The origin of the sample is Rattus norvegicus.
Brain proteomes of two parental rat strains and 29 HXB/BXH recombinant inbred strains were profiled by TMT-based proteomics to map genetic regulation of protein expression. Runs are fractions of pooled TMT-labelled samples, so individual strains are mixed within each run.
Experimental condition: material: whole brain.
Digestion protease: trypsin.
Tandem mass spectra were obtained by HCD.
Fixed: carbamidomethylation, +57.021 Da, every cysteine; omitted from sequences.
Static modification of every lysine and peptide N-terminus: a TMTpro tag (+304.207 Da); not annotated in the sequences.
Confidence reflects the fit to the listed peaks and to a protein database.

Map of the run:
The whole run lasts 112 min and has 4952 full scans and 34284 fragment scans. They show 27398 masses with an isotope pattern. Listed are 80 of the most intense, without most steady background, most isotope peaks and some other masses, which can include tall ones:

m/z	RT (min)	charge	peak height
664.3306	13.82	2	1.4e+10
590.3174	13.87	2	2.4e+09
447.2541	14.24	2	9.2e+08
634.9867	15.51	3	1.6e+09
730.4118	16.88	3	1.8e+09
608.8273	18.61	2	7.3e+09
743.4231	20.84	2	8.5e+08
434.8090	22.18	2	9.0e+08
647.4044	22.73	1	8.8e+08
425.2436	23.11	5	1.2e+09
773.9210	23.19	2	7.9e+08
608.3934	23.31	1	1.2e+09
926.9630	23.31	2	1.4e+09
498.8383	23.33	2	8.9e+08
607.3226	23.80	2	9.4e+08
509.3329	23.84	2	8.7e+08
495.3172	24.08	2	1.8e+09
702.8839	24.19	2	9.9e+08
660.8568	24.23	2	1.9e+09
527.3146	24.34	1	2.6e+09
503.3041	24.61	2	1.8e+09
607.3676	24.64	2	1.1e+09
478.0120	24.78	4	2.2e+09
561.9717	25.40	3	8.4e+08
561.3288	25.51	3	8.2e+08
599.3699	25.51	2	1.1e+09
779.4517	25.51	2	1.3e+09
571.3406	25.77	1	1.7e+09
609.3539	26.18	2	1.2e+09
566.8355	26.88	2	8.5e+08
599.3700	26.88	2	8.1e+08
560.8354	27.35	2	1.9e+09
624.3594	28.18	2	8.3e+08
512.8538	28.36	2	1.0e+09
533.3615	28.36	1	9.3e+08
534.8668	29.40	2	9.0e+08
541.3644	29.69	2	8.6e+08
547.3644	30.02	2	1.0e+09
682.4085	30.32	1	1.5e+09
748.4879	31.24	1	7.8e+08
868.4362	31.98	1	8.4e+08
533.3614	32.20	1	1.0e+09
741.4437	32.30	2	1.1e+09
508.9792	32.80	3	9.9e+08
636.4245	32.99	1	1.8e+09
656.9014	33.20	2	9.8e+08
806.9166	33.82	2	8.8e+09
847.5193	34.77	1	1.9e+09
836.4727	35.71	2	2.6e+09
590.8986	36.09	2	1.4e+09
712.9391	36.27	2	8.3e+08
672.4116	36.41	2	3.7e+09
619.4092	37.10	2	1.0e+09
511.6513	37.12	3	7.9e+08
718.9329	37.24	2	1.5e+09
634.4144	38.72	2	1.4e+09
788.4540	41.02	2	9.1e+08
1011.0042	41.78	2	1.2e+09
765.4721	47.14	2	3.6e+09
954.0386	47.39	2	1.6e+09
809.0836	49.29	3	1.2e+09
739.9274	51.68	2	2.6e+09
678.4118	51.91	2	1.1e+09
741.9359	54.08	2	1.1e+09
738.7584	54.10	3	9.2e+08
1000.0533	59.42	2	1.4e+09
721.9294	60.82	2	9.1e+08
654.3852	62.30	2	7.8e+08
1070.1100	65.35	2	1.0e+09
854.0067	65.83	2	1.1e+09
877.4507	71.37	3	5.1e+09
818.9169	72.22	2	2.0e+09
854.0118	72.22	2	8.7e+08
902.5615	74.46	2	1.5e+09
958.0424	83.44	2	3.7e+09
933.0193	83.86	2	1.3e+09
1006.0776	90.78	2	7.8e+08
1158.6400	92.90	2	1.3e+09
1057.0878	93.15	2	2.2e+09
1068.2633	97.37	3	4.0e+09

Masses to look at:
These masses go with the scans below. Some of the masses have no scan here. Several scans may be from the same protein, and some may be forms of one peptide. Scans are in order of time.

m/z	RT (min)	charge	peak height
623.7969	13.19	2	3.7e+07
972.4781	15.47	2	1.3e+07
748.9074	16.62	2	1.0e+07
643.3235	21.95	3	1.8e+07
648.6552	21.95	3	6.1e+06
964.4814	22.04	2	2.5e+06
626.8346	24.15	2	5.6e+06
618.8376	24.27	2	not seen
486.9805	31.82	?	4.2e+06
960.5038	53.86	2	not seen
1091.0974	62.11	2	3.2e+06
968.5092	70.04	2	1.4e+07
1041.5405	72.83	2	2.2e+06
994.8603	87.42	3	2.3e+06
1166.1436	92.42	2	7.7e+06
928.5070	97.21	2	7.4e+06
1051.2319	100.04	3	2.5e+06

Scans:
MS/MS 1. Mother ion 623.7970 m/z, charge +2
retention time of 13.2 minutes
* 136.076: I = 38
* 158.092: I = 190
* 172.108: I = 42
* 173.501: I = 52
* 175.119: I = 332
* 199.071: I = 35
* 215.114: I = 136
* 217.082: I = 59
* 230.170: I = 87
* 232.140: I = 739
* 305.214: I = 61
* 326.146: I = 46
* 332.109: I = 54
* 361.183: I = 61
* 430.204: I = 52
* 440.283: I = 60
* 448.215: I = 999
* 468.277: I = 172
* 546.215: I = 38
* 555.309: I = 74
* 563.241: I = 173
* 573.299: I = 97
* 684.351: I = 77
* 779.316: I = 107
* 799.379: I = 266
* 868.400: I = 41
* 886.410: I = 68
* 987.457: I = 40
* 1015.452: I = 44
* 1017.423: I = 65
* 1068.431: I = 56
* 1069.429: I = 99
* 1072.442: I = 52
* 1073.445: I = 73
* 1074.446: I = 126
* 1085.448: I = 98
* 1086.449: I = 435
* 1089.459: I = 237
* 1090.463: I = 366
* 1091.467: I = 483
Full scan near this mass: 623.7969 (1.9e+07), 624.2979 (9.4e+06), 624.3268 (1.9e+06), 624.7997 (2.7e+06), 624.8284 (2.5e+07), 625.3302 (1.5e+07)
Marked peaks: 136.076 -> imm. Y; 158.092 -> y1-NH3; 175.119 -> y1; 199.071 -> internal SE-H2O; 215.114 -> y2-NH3; 217.082 -> internal SE; 232.140 -> y2; 305.214 -> cleaved tag; 332.109 -> internal SED; 361.183 -> y3; 430.204 -> y4-H2O; 440.283 -> a1; 448.215 -> y4; 468.277 -> b1; 546.215 -> y5-NH3; 555.309 -> b2; 563.241 -> y5; 684.351 -> b3; 779.316 -> y7; 799.379 -> b4; 868.400 -> b5-H2O; 886.410 -> b5; 987.457 -> a6; 1015.452 -> b6
Peptide candidates:
1. YSEDSEGR, confident, 99%
From: Inward rectifier potassium channel 16 (Kcnj16, P52191)

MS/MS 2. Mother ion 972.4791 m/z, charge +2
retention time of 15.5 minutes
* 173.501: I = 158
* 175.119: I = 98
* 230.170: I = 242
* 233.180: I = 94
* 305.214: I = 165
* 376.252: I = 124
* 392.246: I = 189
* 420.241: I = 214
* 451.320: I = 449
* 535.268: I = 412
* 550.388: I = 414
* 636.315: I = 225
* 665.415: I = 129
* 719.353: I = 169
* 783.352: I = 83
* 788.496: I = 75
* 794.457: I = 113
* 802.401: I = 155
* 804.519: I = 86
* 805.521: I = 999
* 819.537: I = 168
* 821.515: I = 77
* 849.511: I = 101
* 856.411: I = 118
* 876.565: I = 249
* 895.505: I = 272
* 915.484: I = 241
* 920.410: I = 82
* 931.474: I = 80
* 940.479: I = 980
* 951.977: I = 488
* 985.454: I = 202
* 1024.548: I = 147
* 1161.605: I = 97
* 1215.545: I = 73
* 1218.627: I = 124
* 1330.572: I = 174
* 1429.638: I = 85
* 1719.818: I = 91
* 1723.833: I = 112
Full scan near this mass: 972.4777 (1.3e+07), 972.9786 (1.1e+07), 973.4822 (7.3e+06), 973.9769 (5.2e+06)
Marked peaks: 305.214 -> cleaved tag; 392.246 -> a1; 420.241 -> b1; 451.320 -> y1; 535.268 -> b2; 550.388 -> y2; 636.315 -> b3; 665.415 -> y3; 719.353 -> b4-CH4SO; 783.352 -> b4; 794.457 -> y4; 856.411 -> b5-CH4SO; 895.505 -> y5; 920.410 -> b5; 940.479 -> prec-CH4SO^2+; 985.454 -> b6-CH4SO; 1024.548 -> y6; 1161.605 -> y7; 1215.545 -> b8-CH4SO; 1330.572 -> b9-CH4SO; 1429.638 -> b10-CH4SO
Peptide candidates:
1. DDTM(+15.99)HETEDVK, confident, 99%
From: Cytochrome b-c1 complex subunit 7 (Uqcrb, K3W4V0)

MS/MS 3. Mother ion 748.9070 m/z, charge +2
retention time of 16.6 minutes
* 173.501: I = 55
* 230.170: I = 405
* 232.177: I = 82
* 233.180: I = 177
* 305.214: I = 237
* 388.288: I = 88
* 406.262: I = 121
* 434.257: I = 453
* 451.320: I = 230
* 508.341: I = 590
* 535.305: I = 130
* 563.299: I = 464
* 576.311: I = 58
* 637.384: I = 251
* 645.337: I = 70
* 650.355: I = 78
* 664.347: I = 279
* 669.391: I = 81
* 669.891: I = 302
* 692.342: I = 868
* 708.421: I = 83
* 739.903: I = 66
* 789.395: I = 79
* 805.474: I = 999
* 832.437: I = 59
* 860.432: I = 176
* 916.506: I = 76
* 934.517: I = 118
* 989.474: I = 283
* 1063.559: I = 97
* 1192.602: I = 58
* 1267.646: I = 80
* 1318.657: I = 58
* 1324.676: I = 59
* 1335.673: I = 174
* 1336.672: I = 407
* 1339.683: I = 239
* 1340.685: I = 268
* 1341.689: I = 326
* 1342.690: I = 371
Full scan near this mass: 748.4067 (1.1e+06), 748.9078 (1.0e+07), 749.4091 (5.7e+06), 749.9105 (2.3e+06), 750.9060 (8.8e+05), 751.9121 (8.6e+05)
Marked peaks: 305.214 -> cleaved tag; 406.262 -> a1; 434.257 -> b1; 451.320 -> y1; 508.341 -> y2; 535.305 -> a2; 563.299 -> b2; 637.384 -> y3; 664.347 -> a3; 692.342 -> b3; 708.421 -> y4; 739.903 -> prec-H2O^2+; 789.395 -> b4; 805.474 -> y5; 832.437 -> a5; 860.432 -> b5; 916.506 -> y6-H2O; 934.517 -> y6; 989.474 -> b6; 1063.559 -> y7
Peptide candidates:
1. EEEPAEGK, confident, 99%
From: E2 ubiquitin-conjugating enzyme (Ube2q1, F7FI50)

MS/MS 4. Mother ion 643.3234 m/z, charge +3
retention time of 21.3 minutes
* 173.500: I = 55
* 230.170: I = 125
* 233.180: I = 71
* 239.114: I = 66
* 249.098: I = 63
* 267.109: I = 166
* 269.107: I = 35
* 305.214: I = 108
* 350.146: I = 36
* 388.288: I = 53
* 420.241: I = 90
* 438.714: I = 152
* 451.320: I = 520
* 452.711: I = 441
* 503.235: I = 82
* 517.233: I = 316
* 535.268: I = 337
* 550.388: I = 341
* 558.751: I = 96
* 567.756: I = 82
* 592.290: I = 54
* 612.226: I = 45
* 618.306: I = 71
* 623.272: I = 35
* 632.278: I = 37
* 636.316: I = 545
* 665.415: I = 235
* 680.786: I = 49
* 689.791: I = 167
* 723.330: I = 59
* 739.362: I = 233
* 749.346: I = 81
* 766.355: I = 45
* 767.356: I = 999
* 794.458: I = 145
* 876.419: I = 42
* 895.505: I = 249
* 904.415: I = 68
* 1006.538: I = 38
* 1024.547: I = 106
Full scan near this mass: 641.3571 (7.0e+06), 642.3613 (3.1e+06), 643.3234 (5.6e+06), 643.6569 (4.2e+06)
Compared with scan 2, the neutral mass is about 16.00 Da lighter. The peaks in common include scan 2's b2, b3, y1, y2, y3, y4, y5 and y6. Moved by the same mass: scan 2's b4 to 767.356, b5 to 904.415.
Marked peaks: 239.114 -> internal HE-CO; 249.098 -> internal HE-H2O; 267.109 -> internal HE; 269.107 -> internal MH; 305.214 -> cleaved tag; 420.241 -> b1; 451.320 -> y1; 452.711 -> b5^2+; 517.233 -> b6^2+; 535.268 -> b2; 550.388 -> y2; 558.751 -> b7-H2O^2+; 567.756 -> b7^2+; 618.306 -> b3-H2O; 623.272 -> b8-H2O^2+; 632.278 -> b8^2+; 636.316 -> b3; 665.415 -> y3; 680.786 -> b9-H2O^2+; 689.791 -> b9^2+; 739.362 -> a4; 749.346 -> b4-H2O; 767.356 -> b4; 794.458 -> y4; 876.419 -> a5; 895.505 -> y5; 904.415 -> b5; 1006.538 -> y6-H2O; 1024.547 -> y6
Peptide candidates:
1. DDTMHETEDVK, confident, 99%
From: Cytochrome b-c1 complex subunit 7 (Uqcrb, K3W4V0)

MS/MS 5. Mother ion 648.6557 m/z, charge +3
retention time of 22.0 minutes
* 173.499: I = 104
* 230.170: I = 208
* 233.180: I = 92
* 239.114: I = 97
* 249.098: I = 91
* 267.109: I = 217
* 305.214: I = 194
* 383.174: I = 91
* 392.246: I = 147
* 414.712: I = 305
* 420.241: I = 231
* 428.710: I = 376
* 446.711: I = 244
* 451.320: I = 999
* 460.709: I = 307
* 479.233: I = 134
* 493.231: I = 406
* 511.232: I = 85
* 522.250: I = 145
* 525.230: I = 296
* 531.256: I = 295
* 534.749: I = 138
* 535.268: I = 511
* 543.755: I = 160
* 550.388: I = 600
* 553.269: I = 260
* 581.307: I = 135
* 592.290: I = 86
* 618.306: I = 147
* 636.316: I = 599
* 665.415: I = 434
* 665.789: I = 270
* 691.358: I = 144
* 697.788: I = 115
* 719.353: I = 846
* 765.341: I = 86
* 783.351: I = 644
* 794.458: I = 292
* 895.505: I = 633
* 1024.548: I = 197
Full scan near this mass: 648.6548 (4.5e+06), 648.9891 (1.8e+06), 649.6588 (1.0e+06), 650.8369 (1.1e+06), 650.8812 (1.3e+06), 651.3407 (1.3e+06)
Same neutral mass as scan 2, in a different charge state, but 6 min later. Shared peaks include scan 2's b3, b4, y1, y2, y3, y4, y5 and y6.
Marked peaks: 239.114 -> internal HE-CO; 249.098 -> internal HE-H2O; 267.109 -> internal HE; 305.214 -> cleaved tag; 392.246 -> a1; 420.241 -> b1; 451.320 -> y1; 460.709 -> b5^2+; 525.230 -> b6^2+; 535.268 -> b2; 550.388 -> y2; 581.307 -> y7^2+; 618.306 -> b3-H2O; 636.316 -> b3; 665.415 -> y3; 697.788 -> b9^2+; 719.353 -> b4-CH4SO; 765.341 -> b4-H2O; 783.351 -> b4; 794.458 -> y4; 895.505 -> y5; 1024.548 -> y6
Peptide candidates:
1. DDTM(+15.99)HETEDVK, confident, 99%
From: Cytochrome b-c1 complex subunit 7 (Uqcrb, K3W4V0)

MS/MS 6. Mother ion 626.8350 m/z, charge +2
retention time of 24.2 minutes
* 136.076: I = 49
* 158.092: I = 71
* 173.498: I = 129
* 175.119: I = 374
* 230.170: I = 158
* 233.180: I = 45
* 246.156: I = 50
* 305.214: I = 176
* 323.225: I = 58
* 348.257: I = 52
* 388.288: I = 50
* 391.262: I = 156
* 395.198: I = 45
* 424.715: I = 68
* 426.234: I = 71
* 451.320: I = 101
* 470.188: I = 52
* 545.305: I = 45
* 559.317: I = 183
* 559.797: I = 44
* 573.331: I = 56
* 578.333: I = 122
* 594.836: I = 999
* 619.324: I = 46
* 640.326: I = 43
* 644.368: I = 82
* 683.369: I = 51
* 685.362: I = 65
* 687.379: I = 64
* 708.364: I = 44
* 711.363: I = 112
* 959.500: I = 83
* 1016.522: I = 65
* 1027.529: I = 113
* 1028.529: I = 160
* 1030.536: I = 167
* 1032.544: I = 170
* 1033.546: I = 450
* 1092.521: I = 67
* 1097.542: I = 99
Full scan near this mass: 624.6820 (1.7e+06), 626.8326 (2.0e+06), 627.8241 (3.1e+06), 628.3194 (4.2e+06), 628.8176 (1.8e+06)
Marked peaks: 158.092 -> y1-NH3; 175.119 -> y1; 305.214 -> cleaved tag; 391.262 -> a1; 545.305 -> y4; 573.331 -> b3-CH4SO; 594.836 -> prec-CH4SO^2+; 619.324 -> b3-H2O; 644.368 -> b4-CH4SO; 687.379 -> y6; 708.364 -> b4
Peptide candidates:
1. NM(+15.99)AALQER, fairly confident, 90%
From: GRIP1-associated protein 1 (Gripap1, Q9JHZ4)

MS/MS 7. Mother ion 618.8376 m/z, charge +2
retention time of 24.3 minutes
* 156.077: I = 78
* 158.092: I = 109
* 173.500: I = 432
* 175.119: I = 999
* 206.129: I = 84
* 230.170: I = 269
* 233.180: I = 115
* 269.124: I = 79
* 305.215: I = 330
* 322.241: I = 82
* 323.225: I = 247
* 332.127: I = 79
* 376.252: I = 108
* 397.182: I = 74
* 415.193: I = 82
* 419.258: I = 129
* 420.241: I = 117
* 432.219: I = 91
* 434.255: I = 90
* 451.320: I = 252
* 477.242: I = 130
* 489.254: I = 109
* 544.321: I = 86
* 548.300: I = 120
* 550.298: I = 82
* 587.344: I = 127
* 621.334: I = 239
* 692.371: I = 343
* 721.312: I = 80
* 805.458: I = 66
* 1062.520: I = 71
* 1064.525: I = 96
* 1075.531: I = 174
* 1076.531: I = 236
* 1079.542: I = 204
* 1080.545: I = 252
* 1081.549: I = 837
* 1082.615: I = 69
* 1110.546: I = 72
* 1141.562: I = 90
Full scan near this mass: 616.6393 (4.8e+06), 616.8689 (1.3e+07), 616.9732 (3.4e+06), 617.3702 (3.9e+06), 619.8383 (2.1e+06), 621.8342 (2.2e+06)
Marked peaks: 158.092 -> y1-NH3; 175.119 -> y1; 305.215 -> cleaved tag; 415.193 -> y3-NH3; 419.258 -> b1; 432.219 -> y3; 550.298 -> b2; 621.334 -> b3; 692.371 -> b4; 805.458 -> b5
Peptide candidates:
1. NMAALQER, confident, 99%
From: GRIP1-associated protein 1 (Gripap1, Q9JHZ4)

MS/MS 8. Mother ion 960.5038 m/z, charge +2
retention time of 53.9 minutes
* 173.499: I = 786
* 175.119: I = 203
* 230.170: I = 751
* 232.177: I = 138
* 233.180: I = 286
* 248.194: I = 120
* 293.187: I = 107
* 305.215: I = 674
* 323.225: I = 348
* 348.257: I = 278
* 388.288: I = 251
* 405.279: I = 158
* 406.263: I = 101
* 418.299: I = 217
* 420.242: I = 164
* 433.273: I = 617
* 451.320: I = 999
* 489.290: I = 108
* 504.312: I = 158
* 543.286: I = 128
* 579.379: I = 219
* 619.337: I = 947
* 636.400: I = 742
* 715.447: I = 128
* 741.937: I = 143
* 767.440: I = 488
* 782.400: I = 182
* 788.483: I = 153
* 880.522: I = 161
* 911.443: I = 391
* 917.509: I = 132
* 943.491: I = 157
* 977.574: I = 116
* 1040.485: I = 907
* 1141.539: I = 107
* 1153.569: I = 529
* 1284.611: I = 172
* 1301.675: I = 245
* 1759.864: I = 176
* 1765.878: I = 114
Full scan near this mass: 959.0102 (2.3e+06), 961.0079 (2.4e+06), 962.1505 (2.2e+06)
Marked peaks: 305.215 -> cleaved tag; 405.279 -> a1; 433.273 -> b1; 451.320 -> y1; 504.312 -> b2; 579.379 -> y2; 619.337 -> b3; 636.400 -> y3; 767.440 -> y4; 782.400 -> b4; 880.522 -> y5; 911.443 -> b5; 1040.485 -> b6; 1153.569 -> b7; 1284.611 -> b8; 1301.675 -> y8
Peptide candidates:
1. QADYEELMGQK, confident, 99%
From: GRIP1-associated protein 1 (Gripap1, Q9JHZ4)

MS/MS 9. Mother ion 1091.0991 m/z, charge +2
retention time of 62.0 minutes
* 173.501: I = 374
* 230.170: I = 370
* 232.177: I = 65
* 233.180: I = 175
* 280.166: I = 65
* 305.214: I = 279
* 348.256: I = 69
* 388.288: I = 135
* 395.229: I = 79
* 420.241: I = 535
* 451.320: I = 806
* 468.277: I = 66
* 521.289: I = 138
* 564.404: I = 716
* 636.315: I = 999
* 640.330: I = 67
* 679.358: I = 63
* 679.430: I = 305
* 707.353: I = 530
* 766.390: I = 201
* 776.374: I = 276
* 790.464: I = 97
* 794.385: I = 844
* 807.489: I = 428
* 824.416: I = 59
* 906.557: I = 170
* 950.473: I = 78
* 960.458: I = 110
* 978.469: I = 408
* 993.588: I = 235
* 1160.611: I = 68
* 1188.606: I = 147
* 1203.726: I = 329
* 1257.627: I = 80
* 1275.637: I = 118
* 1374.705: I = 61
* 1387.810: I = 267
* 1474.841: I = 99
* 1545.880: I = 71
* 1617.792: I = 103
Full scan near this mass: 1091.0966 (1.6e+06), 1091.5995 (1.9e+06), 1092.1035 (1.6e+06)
Marked peaks: 305.214 -> cleaved tag; 395.229 -> internal PSPL; 420.241 -> b1; 451.320 -> y1; 521.289 -> b2; 564.404 -> y2; 636.315 -> b3; 640.330 -> internal PLSVQD; 679.358 -> a4; 679.430 -> y3; 707.353 -> b4; 766.390 -> a5; 776.374 -> b5-H2O; 790.464 -> y4-NH3; 794.385 -> b5; 807.489 -> y4; 906.557 -> y5; 950.473 -> a7; 960.458 -> b7-H2O; 978.469 -> b7; 993.588 -> y6; 1160.611 -> a9; 1188.606 -> b9; 1203.726 -> y8; 1257.627 -> b10-H2O; 1275.637 -> b10; 1374.705 -> b11; 1387.810 -> y10; 1474.841 -> y11; 1545.880 -> y12; 1617.792 -> b13
Peptide candidates:
1. DTDASPSPLSVQDLK, confident, 99%
From: SURP and G-patch domain-containing protein 1 (Sugp1, Q68FU8)

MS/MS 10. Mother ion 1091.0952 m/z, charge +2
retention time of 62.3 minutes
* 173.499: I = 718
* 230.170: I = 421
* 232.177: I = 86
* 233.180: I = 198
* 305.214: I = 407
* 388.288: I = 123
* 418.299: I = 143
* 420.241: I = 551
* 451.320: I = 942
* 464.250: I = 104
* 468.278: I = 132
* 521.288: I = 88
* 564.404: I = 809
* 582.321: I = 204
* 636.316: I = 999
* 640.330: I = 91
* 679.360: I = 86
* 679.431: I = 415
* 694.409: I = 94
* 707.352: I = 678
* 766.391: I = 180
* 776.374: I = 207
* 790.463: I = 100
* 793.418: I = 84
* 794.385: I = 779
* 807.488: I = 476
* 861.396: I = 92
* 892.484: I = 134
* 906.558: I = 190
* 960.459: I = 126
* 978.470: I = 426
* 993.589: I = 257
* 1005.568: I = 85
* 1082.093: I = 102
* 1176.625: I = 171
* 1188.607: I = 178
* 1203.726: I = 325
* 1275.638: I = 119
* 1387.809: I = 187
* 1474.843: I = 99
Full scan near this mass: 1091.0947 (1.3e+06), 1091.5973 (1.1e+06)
The same precursor as scan 9 and at about the same time. Recurring here: scan 9's y2, y3, y4, y5, y6, y8, y10 and y11.
Marked peaks: 305.214 -> cleaved tag; 420.241 -> b1; 451.320 -> y1; 521.288 -> b2; 564.404 -> y2; 636.316 -> b3; 640.330 -> internal PLSVQD; 679.360 -> a4; 679.431 -> y3; 694.409 -> y10^2+; 707.352 -> b4; 766.391 -> a5; 776.374 -> b5-H2O; 790.463 -> y4-NH3; 794.385 -> b5; 807.488 -> y4; 906.558 -> y5; 960.459 -> b7-H2O; 978.470 -> b7; 993.589 -> y6; 1082.093 -> prec-H2O^2+; 1188.607 -> b9; 1203.726 -> y8; 1275.638 -> b10; 1387.809 -> y10; 1474.843 -> y11
Peptide candidates:
1. DTDASPSPLSVQDLK, confident, 99%
From: SURP and G-patch domain-containing protein 1 (Sugp1, Q68FU8)

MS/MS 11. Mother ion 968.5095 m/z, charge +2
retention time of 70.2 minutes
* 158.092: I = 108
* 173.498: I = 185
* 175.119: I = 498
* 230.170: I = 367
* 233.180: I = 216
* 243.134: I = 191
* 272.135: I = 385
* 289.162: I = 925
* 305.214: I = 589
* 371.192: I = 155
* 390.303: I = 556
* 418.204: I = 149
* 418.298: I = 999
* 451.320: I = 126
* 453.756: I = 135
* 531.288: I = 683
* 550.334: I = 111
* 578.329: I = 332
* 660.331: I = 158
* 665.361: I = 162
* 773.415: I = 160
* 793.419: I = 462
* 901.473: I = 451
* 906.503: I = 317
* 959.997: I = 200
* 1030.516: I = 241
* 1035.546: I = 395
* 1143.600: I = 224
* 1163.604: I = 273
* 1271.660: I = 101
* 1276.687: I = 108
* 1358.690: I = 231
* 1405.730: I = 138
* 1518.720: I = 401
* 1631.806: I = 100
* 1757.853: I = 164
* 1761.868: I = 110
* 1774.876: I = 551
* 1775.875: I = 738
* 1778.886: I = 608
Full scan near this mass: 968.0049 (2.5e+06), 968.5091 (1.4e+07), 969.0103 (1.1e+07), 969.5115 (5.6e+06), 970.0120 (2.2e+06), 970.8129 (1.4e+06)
Marked peaks: 158.092 -> y1-NH3; 175.119 -> y1; 243.134 -> internal LE; 272.135 -> y2-NH3; 289.162 -> y2; 305.214 -> cleaved tag; 371.192 -> internal QLE; 390.303 -> a1; 418.204 -> y3; 418.298 -> b1; 531.288 -> y4; 550.334 -> a2; 578.329 -> b2; 660.331 -> y5; 665.361 -> b3; 773.415 -> y6; 793.419 -> b4; 901.473 -> y7; 906.503 -> b5; 959.997 -> prec-NH3^2+; 1030.516 -> y8; 1035.546 -> b6; 1143.600 -> y9; 1163.604 -> b7; 1271.660 -> y10; 1276.687 -> b8; 1358.690 -> y11; 1405.730 -> b9; 1518.720 -> y12
Peptide candidates:
1. LCSQLEQLELENR, confident, 99%
From: GRIP1-associated protein 1 (Gripap1, Q9JHZ4)

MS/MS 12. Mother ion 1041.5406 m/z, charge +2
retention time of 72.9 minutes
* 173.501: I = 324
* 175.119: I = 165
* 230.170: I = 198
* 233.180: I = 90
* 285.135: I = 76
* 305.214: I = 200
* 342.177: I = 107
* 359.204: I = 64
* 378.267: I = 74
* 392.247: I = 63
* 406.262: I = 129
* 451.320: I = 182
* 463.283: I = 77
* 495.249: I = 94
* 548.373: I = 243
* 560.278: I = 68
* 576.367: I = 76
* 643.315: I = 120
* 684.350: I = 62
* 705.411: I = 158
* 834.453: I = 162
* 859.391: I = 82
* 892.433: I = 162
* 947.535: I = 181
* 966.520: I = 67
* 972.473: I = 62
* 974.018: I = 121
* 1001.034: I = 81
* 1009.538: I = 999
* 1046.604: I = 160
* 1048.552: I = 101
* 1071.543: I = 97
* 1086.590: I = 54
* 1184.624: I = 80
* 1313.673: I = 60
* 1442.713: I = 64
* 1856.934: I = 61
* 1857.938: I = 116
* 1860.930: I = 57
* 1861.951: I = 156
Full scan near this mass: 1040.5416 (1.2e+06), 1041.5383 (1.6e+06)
Marked peaks: 175.119 -> y1; 305.214 -> cleaved tag; 342.177 -> y3-NH3; 359.204 -> y3; 378.267 -> a1; 406.262 -> b1; 463.283 -> b2; 548.373 -> a3; 560.278 -> y5; 576.367 -> b3; 643.315 -> y6-CH4SO; 705.411 -> b4; 834.453 -> b5; 859.391 -> y8-CH4SO; 947.535 -> b6; 972.473 -> y9-CH4SO; 1009.538 -> prec-CH4SO^2+; 1046.604 -> b7; 1071.543 -> y10-CH4SO; 1184.624 -> y11-CH4SO; 1313.673 -> y12-CH4SO; 1442.713 -> y13-CH4SO
Peptide candidates:
1. TGLEELVLSEM(+15.99)NSPSR, confident, 99%
From: GRIP1-associated protein 1 (Gripap1, Q9JHZ4)

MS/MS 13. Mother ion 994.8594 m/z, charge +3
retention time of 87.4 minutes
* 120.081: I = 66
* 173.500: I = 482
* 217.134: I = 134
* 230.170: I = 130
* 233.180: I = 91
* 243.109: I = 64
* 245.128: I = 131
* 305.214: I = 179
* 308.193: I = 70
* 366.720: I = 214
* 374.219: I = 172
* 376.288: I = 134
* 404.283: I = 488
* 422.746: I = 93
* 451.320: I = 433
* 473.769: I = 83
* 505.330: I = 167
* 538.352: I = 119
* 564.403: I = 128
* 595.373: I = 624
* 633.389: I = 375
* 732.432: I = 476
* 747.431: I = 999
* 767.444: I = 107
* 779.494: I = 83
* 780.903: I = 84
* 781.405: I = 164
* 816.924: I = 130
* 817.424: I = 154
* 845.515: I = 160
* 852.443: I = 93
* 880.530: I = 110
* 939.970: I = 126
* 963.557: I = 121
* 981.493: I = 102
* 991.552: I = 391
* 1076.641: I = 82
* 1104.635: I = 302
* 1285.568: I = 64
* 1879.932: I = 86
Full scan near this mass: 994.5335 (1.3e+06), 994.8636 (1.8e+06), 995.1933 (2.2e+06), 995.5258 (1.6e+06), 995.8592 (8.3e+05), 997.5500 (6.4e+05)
Marked peaks: 120.081 -> imm. F; 217.134 -> internal PF-CO; 243.109 -> internal QN; 245.128 -> internal PF; 305.214 -> cleaved tag; 366.720 -> y4^2+; 376.288 -> a1; 404.283 -> b1; 451.320 -> y1; 505.330 -> b2; 538.352 -> y2; 595.373 -> y3; 633.389 -> b3; 732.432 -> y4; 747.431 -> b4; 845.515 -> y5; 939.970 -> y14^2+; 963.557 -> a6; 991.552 -> b6; 1076.641 -> a7; 1104.635 -> b7
Peptide candidates:
1. VTQNPFIPTFGDDQCLLHGSK, confident, 99%
From: Glutamate receptor ionotropic, NMDA 2B (Grin2b, Q00960)

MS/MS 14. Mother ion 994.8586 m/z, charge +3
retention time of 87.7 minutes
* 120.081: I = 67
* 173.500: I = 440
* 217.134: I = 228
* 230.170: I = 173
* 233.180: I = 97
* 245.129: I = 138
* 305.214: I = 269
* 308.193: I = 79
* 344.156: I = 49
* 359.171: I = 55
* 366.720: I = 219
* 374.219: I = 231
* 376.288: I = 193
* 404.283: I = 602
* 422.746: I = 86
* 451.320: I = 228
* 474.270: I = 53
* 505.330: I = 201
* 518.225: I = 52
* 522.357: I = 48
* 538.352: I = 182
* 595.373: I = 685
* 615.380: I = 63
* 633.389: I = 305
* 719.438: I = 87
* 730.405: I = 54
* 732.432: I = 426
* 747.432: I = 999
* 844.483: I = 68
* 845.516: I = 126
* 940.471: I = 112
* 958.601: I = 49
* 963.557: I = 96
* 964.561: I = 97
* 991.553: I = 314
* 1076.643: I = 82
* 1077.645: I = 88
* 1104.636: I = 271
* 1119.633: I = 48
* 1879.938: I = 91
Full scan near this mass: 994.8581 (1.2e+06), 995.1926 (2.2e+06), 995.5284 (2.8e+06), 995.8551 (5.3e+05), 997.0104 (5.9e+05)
Same precursor as scan 13 and at about the same time. The peaks in common include that scan's b6, b7, y1, y2, y3, y4, y4^2+ and y5.
Marked peaks: 120.081 -> imm. F; 217.134 -> internal PF-CO; 245.129 -> internal PF; 305.214 -> cleaved tag; 344.156 -> internal TQN; 359.171 -> internal NPF; 366.720 -> y4^2+; 376.288 -> a1; 404.283 -> b1; 451.320 -> y1; 505.330 -> b2; 518.225 -> internal PTFGD; 538.352 -> y2; 595.373 -> y3; 615.380 -> b3-H2O; 633.389 -> b3; 719.438 -> a4; 730.405 -> b4-NH3; 732.432 -> y4; 747.432 -> b4; 844.483 -> b5; 845.516 -> y5; 958.601 -> y6; 963.557 -> a6; 964.561 -> a6 isotope; 991.553 -> b6; 1076.643 -> a7; 1077.645 -> a7 isotope; 1104.636 -> b7
Peptide candidates:
1. VTQNPFIPTFGDDQCLLHGSK, confident, 99%
From: Glutamate receptor ionotropic, NMDA 2B (Grin2b, Q00960)

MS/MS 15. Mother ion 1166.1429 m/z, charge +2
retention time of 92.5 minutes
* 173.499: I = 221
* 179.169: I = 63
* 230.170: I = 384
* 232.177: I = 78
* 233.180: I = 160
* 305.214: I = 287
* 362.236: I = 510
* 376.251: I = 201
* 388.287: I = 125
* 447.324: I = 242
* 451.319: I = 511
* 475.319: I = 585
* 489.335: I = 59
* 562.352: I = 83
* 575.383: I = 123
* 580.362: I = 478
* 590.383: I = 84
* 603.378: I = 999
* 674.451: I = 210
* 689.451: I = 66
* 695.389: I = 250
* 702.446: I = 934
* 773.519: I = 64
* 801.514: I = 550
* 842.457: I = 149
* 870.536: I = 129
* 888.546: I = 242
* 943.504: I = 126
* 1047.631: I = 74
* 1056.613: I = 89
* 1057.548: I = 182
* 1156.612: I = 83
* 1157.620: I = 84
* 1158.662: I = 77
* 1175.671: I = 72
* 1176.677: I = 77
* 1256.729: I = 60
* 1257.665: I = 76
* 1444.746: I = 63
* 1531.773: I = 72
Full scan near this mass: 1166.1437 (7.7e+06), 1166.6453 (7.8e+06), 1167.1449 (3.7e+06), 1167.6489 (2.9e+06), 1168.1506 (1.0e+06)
Marked peaks: 305.214 -> cleaved tag; 362.236 -> b1; 447.324 -> a2; 451.319 -> y1; 475.319 -> b2; 562.352 -> y2-H2O; 575.383 -> a3; 580.362 -> y2; 603.378 -> b3; 674.451 -> a4; 695.389 -> y3; 702.446 -> b4; 773.519 -> a5; 801.514 -> b5; 842.457 -> y4; 870.536 -> b6-H2O; 888.546 -> b6; 943.504 -> y5; 1056.613 -> b7-H2O; 1057.548 -> y6; 1156.612 -> y7; 1157.620 -> y7 isotope; 1175.671 -> b8; 1176.677 -> b8 isotope; 1256.729 -> b9-H2O; 1257.665 -> y8
Peptide candidates:
1. GIQVVSWTVNTFDEK, confident, 99%
From: Glycerophosphodiester phosphodiesterase 1 (Gde1, Q9JL55)

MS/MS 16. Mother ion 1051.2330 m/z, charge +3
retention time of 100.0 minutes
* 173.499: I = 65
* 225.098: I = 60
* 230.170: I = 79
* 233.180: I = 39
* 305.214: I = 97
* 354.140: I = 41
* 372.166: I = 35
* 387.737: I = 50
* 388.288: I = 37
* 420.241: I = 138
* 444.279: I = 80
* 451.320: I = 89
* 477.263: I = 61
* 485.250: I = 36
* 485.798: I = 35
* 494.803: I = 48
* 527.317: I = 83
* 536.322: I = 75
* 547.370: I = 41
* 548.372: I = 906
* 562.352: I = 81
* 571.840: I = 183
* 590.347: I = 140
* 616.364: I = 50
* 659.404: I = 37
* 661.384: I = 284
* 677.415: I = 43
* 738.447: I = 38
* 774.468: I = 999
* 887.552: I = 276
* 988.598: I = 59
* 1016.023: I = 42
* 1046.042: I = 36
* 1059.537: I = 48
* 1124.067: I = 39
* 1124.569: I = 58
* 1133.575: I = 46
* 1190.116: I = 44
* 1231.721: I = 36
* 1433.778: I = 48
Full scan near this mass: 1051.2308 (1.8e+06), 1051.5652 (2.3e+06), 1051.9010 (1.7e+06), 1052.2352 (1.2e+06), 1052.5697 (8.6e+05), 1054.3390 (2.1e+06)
Marked peaks: 225.098 -> internal HS; 305.214 -> cleaved tag; 354.140 -> internal SEH; 372.166 -> internal HSF; 387.737 -> y4^2+; 420.241 -> b1; 444.279 -> y5^2+; 451.320 -> y1; 477.263 -> b2; 485.250 -> internal HSFI; 548.372 -> y2; 562.352 -> a3; 590.347 -> b3; 659.404 -> y3-H2O; 661.384 -> b4; 677.415 -> y3; 774.468 -> b5; 887.552 -> b6; 988.598 -> b7; 1016.023 -> b17^2+; 1059.537 -> b18^2+; 1124.067 -> b19-H2O^2+; 1124.569 -> y18-NH3^2+; 1231.721 -> b10; 1433.778 -> b12
Peptide candidates:
1. DGIAIITTAASDMLSEHSFIPEPK, confident, 99%
From: Glutamate receptor ionotropic, NMDA 2B (Grin2b, Q00960)

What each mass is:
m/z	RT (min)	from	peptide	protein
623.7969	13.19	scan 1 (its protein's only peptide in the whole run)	YSEDSEGR	Kcnj16 (rests on one peptide)
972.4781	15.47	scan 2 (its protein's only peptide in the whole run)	DDTM(+15.99)HETEDVK	Uqcrb (rests on one peptide)
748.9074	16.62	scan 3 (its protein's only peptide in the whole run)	EEEPAEGK	Ube2q1 (rests on one peptide)
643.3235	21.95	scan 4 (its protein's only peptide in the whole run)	DDTMHETEDVK	Uqcrb (rests on one peptide)
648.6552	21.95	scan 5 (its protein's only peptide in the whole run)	DDTM(+15.99)HETEDVK	Uqcrb (rests on one peptide)
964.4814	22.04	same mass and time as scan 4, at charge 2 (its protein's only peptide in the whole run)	DDTMHETEDVK	Uqcrb (rests on one peptide)
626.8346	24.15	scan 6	NM(+15.99)AALQER	Gripap1
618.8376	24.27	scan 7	NMAALQER	Gripap1
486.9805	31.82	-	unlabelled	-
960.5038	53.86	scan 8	QADYEELMGQK	Gripap1
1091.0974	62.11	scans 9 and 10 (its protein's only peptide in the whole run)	DTDASPSPLSVQDLK	Sugp1 (rests on one peptide)
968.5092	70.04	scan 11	LCSQLEQLELENR	Gripap1
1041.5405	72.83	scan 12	TGLEELVLSEM(+15.99)NSPSR	Gripap1
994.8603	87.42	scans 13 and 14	VTQNPFIPTFGDDQCLLHGSK	Grin2b
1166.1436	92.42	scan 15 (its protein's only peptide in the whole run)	GIQVVSWTVNTFDEK	Gde1 (rests on one peptide)
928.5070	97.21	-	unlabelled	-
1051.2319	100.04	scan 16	DGIAIITTAASDMLSEHSFIPEPK	Grin2b

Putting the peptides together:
- Scans 6, 7, 8, 11 and 12: 4 peptides of GRIP1-associated protein 1 (Gripap1, Q9JHZ4). These scans cover residues 103-115, 146-153, 370-380 and 639-654 of its 837 residues.
- Scans 13, 14 and 16: 2 peptides of Glutamate receptor ionotropic, NMDA 2B (Grin2b, Q00960). These scans cover residues 295-318 and 1380-1400 of its 1482 residues.